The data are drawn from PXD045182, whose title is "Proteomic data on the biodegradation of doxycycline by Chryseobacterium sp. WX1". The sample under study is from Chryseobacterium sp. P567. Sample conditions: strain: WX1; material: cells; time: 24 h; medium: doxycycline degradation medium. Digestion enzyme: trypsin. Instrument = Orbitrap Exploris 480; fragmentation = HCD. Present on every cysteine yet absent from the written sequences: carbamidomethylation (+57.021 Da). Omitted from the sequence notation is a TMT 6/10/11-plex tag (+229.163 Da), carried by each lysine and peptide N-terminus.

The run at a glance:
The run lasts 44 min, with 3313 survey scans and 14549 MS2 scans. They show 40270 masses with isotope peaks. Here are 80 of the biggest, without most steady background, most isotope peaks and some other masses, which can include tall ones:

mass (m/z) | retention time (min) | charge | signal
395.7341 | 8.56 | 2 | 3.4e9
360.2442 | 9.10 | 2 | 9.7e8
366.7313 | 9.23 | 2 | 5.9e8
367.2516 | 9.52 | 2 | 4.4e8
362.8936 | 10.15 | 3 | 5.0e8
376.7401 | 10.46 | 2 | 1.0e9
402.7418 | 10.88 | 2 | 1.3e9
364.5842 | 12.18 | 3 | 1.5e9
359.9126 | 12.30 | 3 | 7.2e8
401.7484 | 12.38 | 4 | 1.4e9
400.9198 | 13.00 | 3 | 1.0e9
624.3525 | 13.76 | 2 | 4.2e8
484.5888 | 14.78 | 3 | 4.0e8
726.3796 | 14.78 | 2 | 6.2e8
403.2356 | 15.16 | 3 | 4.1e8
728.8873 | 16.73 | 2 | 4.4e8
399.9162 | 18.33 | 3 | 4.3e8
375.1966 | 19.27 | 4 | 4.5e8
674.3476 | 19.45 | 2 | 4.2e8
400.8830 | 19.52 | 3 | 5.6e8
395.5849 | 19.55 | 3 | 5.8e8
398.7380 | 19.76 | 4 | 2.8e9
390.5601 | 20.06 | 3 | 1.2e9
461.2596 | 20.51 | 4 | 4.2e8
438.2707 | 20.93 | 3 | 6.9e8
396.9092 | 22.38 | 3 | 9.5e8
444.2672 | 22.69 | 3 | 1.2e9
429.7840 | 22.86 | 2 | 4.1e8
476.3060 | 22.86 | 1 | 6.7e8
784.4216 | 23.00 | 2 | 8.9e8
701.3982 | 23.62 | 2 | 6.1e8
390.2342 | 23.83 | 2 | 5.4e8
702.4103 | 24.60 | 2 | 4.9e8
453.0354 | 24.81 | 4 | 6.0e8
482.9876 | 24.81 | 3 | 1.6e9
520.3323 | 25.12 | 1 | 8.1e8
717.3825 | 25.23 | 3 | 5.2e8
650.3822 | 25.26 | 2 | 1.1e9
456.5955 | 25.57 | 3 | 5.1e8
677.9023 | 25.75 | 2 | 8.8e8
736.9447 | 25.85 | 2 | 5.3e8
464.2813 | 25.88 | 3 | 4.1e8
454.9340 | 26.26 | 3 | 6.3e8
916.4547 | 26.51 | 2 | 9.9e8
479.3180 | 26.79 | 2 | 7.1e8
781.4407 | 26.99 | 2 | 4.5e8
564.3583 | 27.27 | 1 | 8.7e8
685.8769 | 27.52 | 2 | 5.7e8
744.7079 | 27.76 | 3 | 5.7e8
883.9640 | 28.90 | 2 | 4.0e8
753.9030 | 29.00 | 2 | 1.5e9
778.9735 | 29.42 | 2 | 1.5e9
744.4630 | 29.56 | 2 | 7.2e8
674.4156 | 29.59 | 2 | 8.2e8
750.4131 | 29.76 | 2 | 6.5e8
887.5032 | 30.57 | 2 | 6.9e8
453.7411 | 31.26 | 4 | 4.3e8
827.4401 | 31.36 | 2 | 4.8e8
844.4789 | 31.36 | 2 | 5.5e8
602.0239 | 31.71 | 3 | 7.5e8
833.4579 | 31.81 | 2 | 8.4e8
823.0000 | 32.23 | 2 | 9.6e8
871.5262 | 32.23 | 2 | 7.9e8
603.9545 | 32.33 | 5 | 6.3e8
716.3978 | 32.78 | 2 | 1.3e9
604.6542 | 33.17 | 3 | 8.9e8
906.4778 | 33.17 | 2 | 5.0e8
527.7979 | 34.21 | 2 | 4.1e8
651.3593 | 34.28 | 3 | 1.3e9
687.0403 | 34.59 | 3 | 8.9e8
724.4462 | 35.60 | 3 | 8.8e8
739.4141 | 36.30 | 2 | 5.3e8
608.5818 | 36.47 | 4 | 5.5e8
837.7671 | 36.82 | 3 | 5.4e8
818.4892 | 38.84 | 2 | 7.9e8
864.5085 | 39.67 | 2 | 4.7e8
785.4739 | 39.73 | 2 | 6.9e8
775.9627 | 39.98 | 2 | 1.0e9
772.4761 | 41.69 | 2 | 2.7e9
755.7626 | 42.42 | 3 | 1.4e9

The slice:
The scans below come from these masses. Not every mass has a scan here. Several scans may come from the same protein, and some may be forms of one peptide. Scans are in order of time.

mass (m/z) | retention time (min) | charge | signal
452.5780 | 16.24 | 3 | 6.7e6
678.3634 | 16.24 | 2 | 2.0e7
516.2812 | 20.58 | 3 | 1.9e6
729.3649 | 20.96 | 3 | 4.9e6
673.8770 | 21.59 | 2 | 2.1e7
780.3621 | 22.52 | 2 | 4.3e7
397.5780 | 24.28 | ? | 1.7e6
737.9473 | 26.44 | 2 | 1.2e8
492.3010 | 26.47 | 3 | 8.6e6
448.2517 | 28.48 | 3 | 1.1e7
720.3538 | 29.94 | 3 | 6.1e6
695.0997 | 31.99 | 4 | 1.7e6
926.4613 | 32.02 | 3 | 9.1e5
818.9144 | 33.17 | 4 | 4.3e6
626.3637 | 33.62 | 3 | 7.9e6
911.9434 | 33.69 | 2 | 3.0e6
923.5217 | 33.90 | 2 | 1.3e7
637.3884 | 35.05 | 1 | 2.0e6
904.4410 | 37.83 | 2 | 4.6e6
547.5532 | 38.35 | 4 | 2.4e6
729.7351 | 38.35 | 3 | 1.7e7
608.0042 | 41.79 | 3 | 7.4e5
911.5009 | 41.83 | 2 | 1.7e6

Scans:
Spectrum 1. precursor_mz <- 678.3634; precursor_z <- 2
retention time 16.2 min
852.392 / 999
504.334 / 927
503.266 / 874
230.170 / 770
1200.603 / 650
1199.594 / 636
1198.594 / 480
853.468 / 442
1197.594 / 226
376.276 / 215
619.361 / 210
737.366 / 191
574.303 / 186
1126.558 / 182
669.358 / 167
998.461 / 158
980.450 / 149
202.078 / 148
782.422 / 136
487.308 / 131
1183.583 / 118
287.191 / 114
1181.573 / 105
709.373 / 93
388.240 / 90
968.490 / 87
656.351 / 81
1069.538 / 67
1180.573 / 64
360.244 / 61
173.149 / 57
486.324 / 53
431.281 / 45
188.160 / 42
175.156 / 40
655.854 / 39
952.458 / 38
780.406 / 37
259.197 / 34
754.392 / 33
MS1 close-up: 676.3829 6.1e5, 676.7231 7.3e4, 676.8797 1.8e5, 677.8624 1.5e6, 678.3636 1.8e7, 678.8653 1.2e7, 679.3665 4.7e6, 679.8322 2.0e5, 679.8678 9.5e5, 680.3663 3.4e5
Peak annotations: 376.28 [y1], 504.33 [y2], 619.36 [y3], 782.42 [y4], 853.47 [y5], 968.49 [y6], 1069.54 [y7], 287.19 [b1], 388.24 [b2], 503.27 [b3], 574.30 [b4], 737.37 [b5], 852.39 [b6], 980.45 [b7], 486.32 [y2-H2O], 487.31 [y2-NH3], 259.20 [a1], 360.24 [a2], 709.37 [a5], 952.46 [a7], 669.36 [prec-H2O++], 230.17 [intact tag]
Proposed peptides:
1. GTDAYN(+0.98)QK: 0.99

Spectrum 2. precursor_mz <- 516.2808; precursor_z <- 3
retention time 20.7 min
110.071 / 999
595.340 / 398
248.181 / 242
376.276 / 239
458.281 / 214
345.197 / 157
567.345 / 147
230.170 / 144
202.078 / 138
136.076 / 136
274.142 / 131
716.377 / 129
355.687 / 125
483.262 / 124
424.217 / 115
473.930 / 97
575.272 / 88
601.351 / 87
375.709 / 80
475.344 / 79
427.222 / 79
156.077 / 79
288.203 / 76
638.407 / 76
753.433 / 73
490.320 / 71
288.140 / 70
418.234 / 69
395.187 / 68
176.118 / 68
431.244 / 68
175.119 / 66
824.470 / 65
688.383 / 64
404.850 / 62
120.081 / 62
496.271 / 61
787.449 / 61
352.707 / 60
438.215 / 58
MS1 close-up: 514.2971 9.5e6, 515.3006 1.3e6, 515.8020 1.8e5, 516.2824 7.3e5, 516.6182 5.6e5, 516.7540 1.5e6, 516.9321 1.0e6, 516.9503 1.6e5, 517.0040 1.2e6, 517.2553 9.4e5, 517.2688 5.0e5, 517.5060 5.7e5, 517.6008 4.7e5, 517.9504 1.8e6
Peak annotations: 376.28 [y1], 490.32 [y2], 496.27 [b2], 595.34 [b3], 355.69 [b4++], 601.35 [y3-H2O], 567.35 [a3], 110.07 [imm H], 120.08 [imm F], 230.17 [intact tag]
Proposed peptides:
1. EHVDAFENK: 0.70

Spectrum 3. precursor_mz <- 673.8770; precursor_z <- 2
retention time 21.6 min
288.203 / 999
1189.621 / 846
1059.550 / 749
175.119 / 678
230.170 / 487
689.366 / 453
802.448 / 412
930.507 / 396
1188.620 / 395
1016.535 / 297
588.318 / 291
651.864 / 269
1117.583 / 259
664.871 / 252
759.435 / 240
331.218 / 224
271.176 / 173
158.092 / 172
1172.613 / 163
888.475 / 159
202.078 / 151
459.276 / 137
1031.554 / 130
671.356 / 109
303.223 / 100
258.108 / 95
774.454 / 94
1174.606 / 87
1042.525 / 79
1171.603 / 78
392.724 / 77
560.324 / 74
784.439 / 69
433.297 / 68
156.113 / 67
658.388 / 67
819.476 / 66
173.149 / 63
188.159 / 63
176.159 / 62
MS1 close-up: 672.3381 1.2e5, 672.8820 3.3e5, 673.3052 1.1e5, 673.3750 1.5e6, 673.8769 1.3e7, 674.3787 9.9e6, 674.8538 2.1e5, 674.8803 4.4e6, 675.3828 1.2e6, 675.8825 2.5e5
Peak annotations: 175.12 [y1], 288.20 [y2], 658.39 [y5], 759.44 [y6], 888.48 [y7], 1016.54 [y8], 331.22 [b1], 459.28 [b2], 588.32 [b3], 689.37 [b4], 802.45 [b5], 930.51 [b6], 1059.55 [b7], 158.09 [y1-NH3], 271.18 [y2-NH3], 671.36 [b4-H2O], 784.44 [b5-H2O], 1042.53 [b7-NH3], 303.22 [a1], 560.32 [a3], 774.45 [a5], 1031.55 [a7], 664.87 [prec-H2O++], 258.11 [QE internal], 230.17 [intact tag]
Proposed peptides:
1. TQETLQEIR: 0.99

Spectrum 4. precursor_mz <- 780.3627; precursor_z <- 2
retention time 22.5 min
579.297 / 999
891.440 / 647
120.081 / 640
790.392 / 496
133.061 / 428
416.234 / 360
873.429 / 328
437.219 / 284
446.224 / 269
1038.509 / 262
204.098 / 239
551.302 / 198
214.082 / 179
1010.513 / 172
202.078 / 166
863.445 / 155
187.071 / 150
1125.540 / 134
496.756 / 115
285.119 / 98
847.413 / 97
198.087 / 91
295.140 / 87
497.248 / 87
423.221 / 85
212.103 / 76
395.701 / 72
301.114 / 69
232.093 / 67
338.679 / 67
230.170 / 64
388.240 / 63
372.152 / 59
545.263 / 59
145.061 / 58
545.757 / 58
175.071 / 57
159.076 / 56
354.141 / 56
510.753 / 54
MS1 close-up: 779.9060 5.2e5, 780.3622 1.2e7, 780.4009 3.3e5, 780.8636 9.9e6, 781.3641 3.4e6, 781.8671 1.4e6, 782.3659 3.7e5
Peak annotations: 133.06 [y1], 204.10 [y2], 416.23 [b2], 579.30 [b3], 790.39 [b5], 891.44 [b6], 1038.51 [b7], 1125.54 [b8], 187.07 [y2-NH3], 873.43 [b6-H2O], 388.24 [a2], 551.30 [a3], 863.45 [a6], 1010.51 [a7], 145.06 [SG internal], 159.08 [SA internal], 175.07 [SS internal], 212.10 [PN internal], 214.08 [SSG-H2O internal], 232.09 [SSG internal], 120.08 [imm F], 230.17 [intact tag]
Proposed peptides:
1. GEYPNTFSSGSAN: 0.99

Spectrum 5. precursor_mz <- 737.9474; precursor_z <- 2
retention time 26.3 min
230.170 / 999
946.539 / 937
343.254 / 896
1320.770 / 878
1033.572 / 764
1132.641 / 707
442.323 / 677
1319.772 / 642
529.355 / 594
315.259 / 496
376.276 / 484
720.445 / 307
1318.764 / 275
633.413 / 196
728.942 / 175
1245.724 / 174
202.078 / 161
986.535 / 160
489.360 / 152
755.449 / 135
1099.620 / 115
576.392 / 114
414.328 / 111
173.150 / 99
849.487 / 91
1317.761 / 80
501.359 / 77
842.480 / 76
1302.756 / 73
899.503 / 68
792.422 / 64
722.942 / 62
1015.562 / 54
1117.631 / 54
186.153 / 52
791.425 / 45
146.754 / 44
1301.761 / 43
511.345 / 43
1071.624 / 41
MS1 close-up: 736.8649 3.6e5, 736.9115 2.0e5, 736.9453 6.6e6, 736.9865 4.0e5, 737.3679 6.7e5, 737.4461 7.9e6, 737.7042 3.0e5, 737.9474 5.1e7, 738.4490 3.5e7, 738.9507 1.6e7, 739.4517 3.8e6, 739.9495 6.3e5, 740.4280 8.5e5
Peak annotations: 376.28 [y1], 489.36 [y2], 576.39 [y3], 633.41 [y4], 720.45 [y5], 849.49 [y6], 946.54 [y7], 1033.57 [y8], 1132.64 [y9], 343.25 [b1], 442.32 [b2], 529.36 [b3], 755.45 [b5], 842.48 [b6], 899.50 [b7], 986.54 [b8], 1099.62 [b9], 1015.56 [y8-H2O], 511.35 [b3-H2O], 315.26 [a1], 414.33 [a2], 501.36 [a3], 1071.62 [a9], 728.94 [prec-H2O++], 230.17 [intact tag]
Proposed peptides:
1. IVSPESGSIK: 0.99

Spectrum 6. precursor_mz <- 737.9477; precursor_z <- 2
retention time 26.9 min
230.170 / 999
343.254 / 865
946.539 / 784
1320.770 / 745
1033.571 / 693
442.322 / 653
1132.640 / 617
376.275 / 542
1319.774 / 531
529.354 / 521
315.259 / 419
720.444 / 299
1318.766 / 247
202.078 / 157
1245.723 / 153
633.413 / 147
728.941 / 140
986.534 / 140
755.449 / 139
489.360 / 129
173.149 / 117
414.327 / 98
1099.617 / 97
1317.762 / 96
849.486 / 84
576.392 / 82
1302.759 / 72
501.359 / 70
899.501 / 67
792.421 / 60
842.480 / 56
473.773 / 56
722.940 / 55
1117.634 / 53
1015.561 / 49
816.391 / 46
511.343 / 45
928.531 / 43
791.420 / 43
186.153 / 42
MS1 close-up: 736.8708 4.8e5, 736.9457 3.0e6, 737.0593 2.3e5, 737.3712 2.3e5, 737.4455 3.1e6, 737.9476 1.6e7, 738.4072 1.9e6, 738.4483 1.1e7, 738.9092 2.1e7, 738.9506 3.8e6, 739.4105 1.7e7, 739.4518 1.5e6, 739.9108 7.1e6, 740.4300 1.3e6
Same precursor as scan 5. The peaks in common include scan 5's y2, y3, y4, y5, y6, y7, y8 and y9.
Peak annotations: 376.28 [y1], 489.36 [y2], 576.39 [y3], 633.41 [y4], 720.44 [y5], 849.49 [y6], 946.54 [y7], 473.77 [y7++], 1033.57 [y8], 1132.64 [y9], 343.25 [b1], 442.32 [b2], 529.35 [b3], 755.45 [b5], 842.48 [b6], 899.50 [b7], 986.53 [b8], 1099.62 [b9], 928.53 [y7-H2O], 1015.56 [y8-H2O], 511.34 [b3-H2O], 315.26 [a1], 414.33 [a2], 501.36 [a3], 728.94 [prec-H2O++], 230.17 [intact tag]
Proposed peptides:
1. IVSPESGSIK: 0.99

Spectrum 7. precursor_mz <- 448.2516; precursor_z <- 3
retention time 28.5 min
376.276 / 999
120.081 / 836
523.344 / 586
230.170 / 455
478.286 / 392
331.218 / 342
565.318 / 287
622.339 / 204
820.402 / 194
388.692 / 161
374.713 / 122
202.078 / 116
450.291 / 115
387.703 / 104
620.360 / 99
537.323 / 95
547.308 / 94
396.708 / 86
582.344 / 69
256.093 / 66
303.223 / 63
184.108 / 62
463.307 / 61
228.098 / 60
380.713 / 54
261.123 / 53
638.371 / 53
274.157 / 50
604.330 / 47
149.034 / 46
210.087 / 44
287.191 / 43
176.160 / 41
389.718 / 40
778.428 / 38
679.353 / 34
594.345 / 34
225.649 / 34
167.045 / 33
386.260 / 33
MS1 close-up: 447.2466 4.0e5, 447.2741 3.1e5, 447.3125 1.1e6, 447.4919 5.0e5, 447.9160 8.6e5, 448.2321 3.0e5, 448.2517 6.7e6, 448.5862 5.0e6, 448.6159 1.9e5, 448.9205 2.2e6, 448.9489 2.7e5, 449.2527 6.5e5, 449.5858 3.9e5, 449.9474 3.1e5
Peak annotations: 376.28 [y1], 523.34 [y2], 638.37 [y3], 778.43 [y5], 389.72 [y5++], 331.22 [b1], 478.29 [b2], 565.32 [b3], 622.34 [b4], 820.40 [b6], 620.36 [y3-H2O], 380.71 [y5-H2O++], 547.31 [b3-H2O], 604.33 [b4-H2O], 303.22 [a1], 450.29 [a2], 537.32 [a3], 594.35 [a4], 210.09 [SGT(-18.01)-H2O internal], 228.10 [SGT(-18.01) internal], 256.09 [GT(-18.01)D internal], 120.08 [imm F], 230.17 [intact tag]
Proposed peptides:
1. TFSGT(-18.01)DFK: 0.80
2. TFSGTD(-18.01)FK: 0.10

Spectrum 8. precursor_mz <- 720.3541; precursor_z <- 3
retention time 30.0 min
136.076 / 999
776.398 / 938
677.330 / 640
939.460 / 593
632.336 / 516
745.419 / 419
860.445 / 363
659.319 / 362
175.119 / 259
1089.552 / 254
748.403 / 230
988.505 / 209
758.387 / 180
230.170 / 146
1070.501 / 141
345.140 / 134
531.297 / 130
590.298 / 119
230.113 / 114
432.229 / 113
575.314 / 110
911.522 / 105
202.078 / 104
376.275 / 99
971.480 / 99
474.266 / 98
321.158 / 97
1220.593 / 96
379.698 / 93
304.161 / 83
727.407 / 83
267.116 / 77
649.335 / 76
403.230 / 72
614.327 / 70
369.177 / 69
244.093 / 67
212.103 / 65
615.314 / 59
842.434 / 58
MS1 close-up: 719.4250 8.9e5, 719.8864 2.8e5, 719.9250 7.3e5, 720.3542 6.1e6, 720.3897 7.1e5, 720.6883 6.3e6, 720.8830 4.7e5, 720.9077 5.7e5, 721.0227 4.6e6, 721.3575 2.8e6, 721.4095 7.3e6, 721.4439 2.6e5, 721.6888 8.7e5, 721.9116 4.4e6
Peak annotations: 175.12 [y1], 304.16 [y2], 403.23 [y3], 474.27 [y4], 575.31 [y5], 632.34 [y6], 745.42 [y7], 860.45 [y8], 988.51 [y9], 1089.55 [y10], 1220.59 [y11], 432.23 [b2], 590.30 [b4], 677.33 [b5], 776.40 [b6], 939.46 [b7], 1070.50 [b8], 614.33 [y6-H2O], 615.31 [y6-NH3], 727.41 [y7-H2O], 842.43 [y8-H2O], 971.48 [y9-NH3], 659.32 [b5-H2O], 758.39 [b6-H2O], 649.34 [a5], 748.40 [a6], 212.10 [TQ-H2O internal], 230.11 [TQ internal], 244.09 [QD internal], 345.14 [TQD internal], 136.08 [imm Y], 230.17 [intact tag]
Proposed peptides:
1. SDGTSVYMTQDLGTAVER: 0.99

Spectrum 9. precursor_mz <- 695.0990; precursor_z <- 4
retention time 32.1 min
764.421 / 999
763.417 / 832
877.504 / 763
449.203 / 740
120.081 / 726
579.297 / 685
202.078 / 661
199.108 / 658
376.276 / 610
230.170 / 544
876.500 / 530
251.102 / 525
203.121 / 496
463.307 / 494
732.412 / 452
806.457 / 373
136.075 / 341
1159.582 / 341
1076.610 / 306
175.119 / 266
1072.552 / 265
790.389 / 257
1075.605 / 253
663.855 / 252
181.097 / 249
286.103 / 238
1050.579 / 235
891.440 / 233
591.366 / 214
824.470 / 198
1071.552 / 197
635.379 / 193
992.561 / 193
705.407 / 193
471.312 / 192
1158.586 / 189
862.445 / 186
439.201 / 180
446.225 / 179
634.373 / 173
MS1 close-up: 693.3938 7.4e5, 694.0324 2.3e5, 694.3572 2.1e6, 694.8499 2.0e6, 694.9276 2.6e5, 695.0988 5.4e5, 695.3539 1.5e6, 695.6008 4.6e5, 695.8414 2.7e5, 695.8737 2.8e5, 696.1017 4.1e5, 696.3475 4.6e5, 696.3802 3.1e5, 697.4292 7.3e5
Against scan 4, this peptide measures about 1217.66 Da heavier. Recurring here: that scan's b3, b5 and b6.
Peak annotations: 376.28 [y1], 463.31 [y2], 591.37 [y3], 705.41 [y4], 806.46 [y5], 1050.58 [y7], 579.30 [b3], 790.39 [b5], 891.44 [b6], 120.08 [imm F], 136.08 [imm Y], 230.17 [intact tag]
Proposed peptides:
1. GEYPNTFSSGSANVSPFTNQSK: 0.90

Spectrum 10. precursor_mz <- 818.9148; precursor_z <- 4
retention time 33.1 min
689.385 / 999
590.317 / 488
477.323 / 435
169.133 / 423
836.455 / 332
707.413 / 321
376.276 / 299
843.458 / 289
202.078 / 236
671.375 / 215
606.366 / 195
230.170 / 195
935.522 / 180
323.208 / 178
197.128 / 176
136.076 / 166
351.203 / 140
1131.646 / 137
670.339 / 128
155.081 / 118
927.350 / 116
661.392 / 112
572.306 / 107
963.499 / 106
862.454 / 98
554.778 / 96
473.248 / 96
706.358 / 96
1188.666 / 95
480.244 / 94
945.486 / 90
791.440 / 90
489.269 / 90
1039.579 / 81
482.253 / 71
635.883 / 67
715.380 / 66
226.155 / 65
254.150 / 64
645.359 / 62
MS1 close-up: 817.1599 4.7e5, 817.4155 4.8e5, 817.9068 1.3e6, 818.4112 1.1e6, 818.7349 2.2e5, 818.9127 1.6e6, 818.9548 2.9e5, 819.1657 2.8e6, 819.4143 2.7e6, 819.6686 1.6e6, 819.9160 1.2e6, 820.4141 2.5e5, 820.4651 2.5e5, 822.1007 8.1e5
Peak annotations: 376.28 [y1], 477.32 [y2], 606.37 [y3], 707.41 [y4], 836.46 [y5], 935.52 [y6], 1131.65 [y8], 1188.67 [y9], 645.36 [y10++], 489.27 [b2], 590.32 [b3], 689.39 [b4], 843.46 [b6], 1039.58 [b8], 572.31 [b3-H2O], 671.38 [b4-H2O], 661.39 [a4], 155.08 [PG internal], 169.13 [VP-CO internal], 197.13 [VP internal], 254.15 [VPG internal], 351.20 [VPGP internal], 480.24 [PGPVE internal], 230.17 [intact tag]
Proposed peptides:
1. CVTVPGPVEN(+0.98)N(+0.98)GCPVATTGPVVETETK: 0.85

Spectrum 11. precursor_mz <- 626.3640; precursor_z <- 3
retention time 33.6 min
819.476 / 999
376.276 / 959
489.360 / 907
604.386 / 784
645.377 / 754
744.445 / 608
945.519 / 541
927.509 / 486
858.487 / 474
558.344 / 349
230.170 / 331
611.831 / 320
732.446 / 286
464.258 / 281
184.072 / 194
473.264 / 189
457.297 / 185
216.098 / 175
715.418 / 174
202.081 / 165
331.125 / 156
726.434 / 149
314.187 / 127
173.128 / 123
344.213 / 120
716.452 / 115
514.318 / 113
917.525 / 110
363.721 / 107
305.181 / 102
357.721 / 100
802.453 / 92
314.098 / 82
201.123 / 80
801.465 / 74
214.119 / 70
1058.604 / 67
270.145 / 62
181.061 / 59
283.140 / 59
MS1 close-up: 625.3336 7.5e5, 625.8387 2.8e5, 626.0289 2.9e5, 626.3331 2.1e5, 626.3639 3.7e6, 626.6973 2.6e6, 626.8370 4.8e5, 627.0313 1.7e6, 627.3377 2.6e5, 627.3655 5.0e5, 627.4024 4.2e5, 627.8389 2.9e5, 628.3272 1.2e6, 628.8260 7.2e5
Peak annotations: 376.28 [y1], 489.36 [y2], 604.39 [y3], 732.45 [y4], 819.48 [y5], 344.21 [b1], 457.30 [b2], 558.34 [b3], 645.38 [b4], 744.45 [b5], 858.49 [b6], 945.52 [b7], 1058.60 [b8], 715.42 [y4-NH3], 357.72 [y4-H2O++], 801.47 [y5-H2O], 802.45 [y5-NH3], 726.43 [b5-H2O], 927.51 [b7-H2O], 716.45 [a5], 917.53 [a7], 173.13 [SI-CO internal], 184.07 [NS-H2O internal], 201.12 [SI internal], 202.08 [NS internal], 214.12 [VN internal], 216.10 [SQ internal], 331.13 [SQD internal], 230.17 [intact tag]
Proposed peptides:
1. NLTSVNSISQDLK: 0.99

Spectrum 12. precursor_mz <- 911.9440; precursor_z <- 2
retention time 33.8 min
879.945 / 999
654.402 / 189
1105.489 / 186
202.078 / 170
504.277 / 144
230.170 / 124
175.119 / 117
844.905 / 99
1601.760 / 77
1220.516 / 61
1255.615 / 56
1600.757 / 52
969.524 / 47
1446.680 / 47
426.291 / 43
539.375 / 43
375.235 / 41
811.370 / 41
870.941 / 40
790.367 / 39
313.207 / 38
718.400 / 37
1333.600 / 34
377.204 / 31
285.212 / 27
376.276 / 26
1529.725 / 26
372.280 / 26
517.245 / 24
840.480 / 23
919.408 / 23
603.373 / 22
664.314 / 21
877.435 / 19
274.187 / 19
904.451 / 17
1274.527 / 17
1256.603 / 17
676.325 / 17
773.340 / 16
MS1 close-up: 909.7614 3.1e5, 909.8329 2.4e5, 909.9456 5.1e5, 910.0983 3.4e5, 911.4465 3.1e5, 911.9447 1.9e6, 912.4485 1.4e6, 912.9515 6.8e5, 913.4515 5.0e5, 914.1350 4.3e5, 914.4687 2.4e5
Peak annotations: 175.12 [y1], 274.19 [y2], 375.24 [y3], 504.28 [y4], 676.33 [y6], 790.37 [y7], 919.41 [y8], 1105.49 [y9], 1220.52 [y10], 1333.60 [y11], 1446.68 [y12], 377.20 [b1], 603.37 [b3], 718.40 [b4], 773.34 [y7-NH3], 426.29 [b2-CH4SO], 539.38 [b3-CH4SO], 654.40 [b4-CH4SO], 840.48 [b5-CH4SO], 969.52 [b6-CH4SO], 1255.62 [b9-CH4SO], 879.95 [prec-CH4SO++], 230.17 [intact tag]
Proposed peptides:
1. M(+15.99)LLDWENGDETVR: 0.99

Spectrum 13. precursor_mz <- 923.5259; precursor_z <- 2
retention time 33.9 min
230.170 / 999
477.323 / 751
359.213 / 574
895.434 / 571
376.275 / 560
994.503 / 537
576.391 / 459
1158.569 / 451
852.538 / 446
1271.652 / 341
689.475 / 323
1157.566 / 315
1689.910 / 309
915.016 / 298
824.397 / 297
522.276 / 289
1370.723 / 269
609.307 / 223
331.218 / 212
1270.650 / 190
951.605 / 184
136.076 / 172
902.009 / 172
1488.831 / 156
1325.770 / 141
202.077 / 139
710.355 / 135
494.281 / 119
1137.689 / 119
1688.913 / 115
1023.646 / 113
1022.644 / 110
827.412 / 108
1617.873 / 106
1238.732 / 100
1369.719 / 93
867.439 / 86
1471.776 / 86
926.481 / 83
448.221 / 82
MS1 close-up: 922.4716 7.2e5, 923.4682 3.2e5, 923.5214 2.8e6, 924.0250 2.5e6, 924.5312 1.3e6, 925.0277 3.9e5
Peak annotations: 376.28 [y1], 477.32 [y2], 576.39 [y3], 689.48 [y4], 852.54 [y5], 951.61 [y6], 1022.64 [y7], 359.21 [b1], 522.28 [b2], 609.31 [b3], 710.36 [b4], 824.40 [b5], 895.43 [b6], 994.50 [b7], 1157.57 [b8], 1270.65 [b9], 1369.72 [b10], 331.22 [a1], 494.28 [a2], 867.44 [a6], 915.02 [prec-NH3++], 448.22 [NAVY internal], 136.08 [imm Y], 230.17 [intact tag], 1023.65 [y7 iso1], 1158.57 [b8 iso1]
Proposed peptides:
1. EYSTNAVYLVTK: 0.99

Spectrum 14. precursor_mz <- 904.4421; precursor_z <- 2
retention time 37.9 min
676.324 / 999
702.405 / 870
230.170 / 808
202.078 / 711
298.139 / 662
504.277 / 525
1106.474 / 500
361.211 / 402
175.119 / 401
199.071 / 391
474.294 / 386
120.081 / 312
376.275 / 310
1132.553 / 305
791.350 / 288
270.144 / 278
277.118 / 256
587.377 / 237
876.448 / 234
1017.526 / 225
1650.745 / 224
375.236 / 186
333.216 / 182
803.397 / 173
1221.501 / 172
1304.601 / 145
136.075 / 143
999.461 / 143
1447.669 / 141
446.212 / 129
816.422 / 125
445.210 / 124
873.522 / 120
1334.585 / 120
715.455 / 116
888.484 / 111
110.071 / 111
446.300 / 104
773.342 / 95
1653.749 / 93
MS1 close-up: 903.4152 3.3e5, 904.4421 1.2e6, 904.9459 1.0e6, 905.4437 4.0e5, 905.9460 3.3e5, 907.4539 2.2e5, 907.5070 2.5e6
Against scan 12, this peptide measures about 15.00 Da lighter. Recurring here: that scan's y1, y3, y4 and y6.
Peak annotations: 175.12 [y1], 375.24 [y3], 504.28 [y4], 676.32 [y6], 791.35 [y7], 1106.47 [y9], 1221.50 [y10], 1334.59 [y11], 1447.67 [y12], 361.21 [b1], 474.29 [b2], 587.38 [b3], 702.41 [b4], 888.48 [b5], 1017.53 [b6], 1132.55 [b7], 1304.60 [b9], 773.34 [y7-H2O], 333.22 [a1], 446.30 [a2], 230.17 [intact tag]
Proposed peptides:
1. MLLDWEN(+0.98)GDETVR: 0.99

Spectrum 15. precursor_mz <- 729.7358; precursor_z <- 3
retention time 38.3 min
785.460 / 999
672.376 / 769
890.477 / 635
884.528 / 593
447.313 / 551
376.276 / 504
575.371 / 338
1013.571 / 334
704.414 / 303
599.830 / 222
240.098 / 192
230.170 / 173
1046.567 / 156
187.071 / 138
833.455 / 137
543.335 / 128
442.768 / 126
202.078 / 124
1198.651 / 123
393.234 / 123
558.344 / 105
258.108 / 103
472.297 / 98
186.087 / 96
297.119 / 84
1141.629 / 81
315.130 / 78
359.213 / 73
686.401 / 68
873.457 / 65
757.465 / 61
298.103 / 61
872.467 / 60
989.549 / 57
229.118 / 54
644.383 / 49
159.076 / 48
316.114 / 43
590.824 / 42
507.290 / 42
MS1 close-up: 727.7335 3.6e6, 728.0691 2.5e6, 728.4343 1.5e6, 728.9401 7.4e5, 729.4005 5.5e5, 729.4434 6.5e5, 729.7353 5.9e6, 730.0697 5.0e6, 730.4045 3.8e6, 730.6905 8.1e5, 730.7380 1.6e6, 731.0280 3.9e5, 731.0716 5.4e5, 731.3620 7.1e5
Peak annotations: 376.28 [y1], 447.31 [y2], 575.37 [y3], 704.41 [y4], 833.46 [y5], 890.48 [y6], 989.55 [y7], 1046.57 [y8], 359.21 [b1], 472.30 [b2], 543.34 [b3], 672.38 [b4], 785.46 [b5], 884.53 [b6], 1013.57 [b7], 1141.63 [b8], 1198.65 [b9], 558.34 [y3-NH3], 686.40 [y4-H2O], 872.47 [y6-H2O], 873.46 [y6-NH3], 644.38 [a4], 757.47 [a5], 159.08 [GE-CO internal], 186.09 [QG internal], 187.07 [GE internal], 229.12 [VE internal], 240.10 [EQ-H2O internal], 258.11 [EQ internal], 297.12 [EQG-H2O internal], 298.10 [GEE-H2O internal], 315.13 [EQG internal], 316.11 [GEE internal], 230.17 [intact tag]
Proposed peptides:
1. EIAELVEQGVGEEQAK: 0.99

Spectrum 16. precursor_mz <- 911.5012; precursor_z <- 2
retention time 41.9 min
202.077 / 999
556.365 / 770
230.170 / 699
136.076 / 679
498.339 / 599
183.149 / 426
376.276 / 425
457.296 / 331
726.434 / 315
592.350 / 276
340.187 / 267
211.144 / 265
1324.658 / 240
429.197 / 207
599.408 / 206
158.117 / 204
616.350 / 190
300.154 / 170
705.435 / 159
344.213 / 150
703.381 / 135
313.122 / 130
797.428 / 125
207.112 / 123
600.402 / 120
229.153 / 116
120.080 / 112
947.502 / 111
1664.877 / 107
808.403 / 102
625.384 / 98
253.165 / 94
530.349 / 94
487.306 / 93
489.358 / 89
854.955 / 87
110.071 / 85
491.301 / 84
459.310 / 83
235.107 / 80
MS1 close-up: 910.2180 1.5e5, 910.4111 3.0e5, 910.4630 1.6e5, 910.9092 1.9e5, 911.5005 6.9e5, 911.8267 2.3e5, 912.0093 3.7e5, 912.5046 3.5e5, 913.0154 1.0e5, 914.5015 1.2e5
Peak annotations: 229.15 [y2], 498.34 [y4], 487.31 [b3], 616.35 [b4], 703.38 [b5], 947.50 [b7], 1324.66 [b10], 797.43 [b12++], 211.14 [y2-H2O], 459.31 [a3], 300.15 [GIE internal], 120.08 [imm F], 136.08 [imm Y], 230.17 [intact tag]
Proposed peptides:
1. SGIESPFYVDLRPL: 0.85

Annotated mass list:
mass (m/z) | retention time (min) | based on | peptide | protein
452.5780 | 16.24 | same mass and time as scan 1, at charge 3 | GTDAYN(+0.98)QK | OmpA family protein (A0A411DK60)
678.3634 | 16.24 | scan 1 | GTDAYN(+0.98)QK | OmpA family protein (A0A411DK60)
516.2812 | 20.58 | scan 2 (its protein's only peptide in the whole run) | EHVDAFENK (uncertain) | ROK family protein (A0A411DRG3), if the peptide is right (rests on one peptide)
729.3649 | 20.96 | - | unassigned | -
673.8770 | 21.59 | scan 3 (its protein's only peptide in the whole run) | TQETLQEIR | Asparaginase (A0AAD0YYX1) (rests on one peptide)
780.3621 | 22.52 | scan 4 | GEYPNTFSSGSAN | OmpA family protein (A0A411DK60)
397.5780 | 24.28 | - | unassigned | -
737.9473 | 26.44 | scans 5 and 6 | IVSPESGSIK | a variant or close relative of Type 1 glutamine amidotransferase (A0A411DM82)
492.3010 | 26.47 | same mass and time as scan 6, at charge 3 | IVSPESGSIK | a variant or close relative of Type 1 glutamine amidotransferase (A0A411DM82)
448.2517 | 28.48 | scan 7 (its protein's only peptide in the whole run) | TFSGT(-18.01)DFK (site uncertain) | Peptide chain release factor H (A0A411DP38) (rests on one peptide)
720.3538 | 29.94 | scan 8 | SDGTSVYMTQDLGTAVER | argS
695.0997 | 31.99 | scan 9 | GEYPNTFSSGSANVSPFTNQSK | OmpA family protein (A0A411DK60)
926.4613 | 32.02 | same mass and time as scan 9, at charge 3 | GEYPNTFSSGSANVSPFTNQSK | OmpA family protein (A0A411DK60)
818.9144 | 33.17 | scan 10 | CVTVPGPVEN(+0.98)N(+0.98)GCPVATTGPVVETETK | OmpA family protein (A0A411DK60)
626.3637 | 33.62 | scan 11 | NLTSVNSISQDLK | Type 1 glutamine amidotransferase (A0A411DM82)
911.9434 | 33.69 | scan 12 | M(+15.99)LLDWENGDETVR | argS
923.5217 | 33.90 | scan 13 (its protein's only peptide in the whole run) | EYSTNAVYLVTK | blaIND (rests on one peptide)
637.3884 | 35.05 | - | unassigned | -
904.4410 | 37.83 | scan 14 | MLLDWEN(+0.98)GDETVR | argS
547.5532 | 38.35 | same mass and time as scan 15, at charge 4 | EIAELVEQGVGEEQAK | argS
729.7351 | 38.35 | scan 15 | EIAELVEQGVGEEQAK | argS
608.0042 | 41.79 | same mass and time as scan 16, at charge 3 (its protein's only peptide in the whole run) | SGIESPFYVDLRPL | pyrE (rests on one peptide)
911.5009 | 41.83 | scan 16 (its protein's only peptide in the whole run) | SGIESPFYVDLRPL | pyrE (rests on one peptide)

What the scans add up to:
- Scans 1, 4, 9 and 10: 4 peptides of OmpA family protein (EU348_05925, A0A411DK60, Chryseobacterium indologenes). These scans cover residues 29-50, 341-367 and 412-419 of its 479 residues.
- Scans 5, 6 and 11: 2 peptides of Type 1 glutamine amidotransferase (EU348_09865, A0A411DM82, Chryseobacterium indologenes) or of its close relatives.
- Scans 8, 12, 14 and 15: 3 peptides of Arginine--tRNA ligase (argS, A0A411DKF6, Chryseobacterium indologenes). These scans cover residues 204-219, 231-243 and 319-336 of its 586 residues.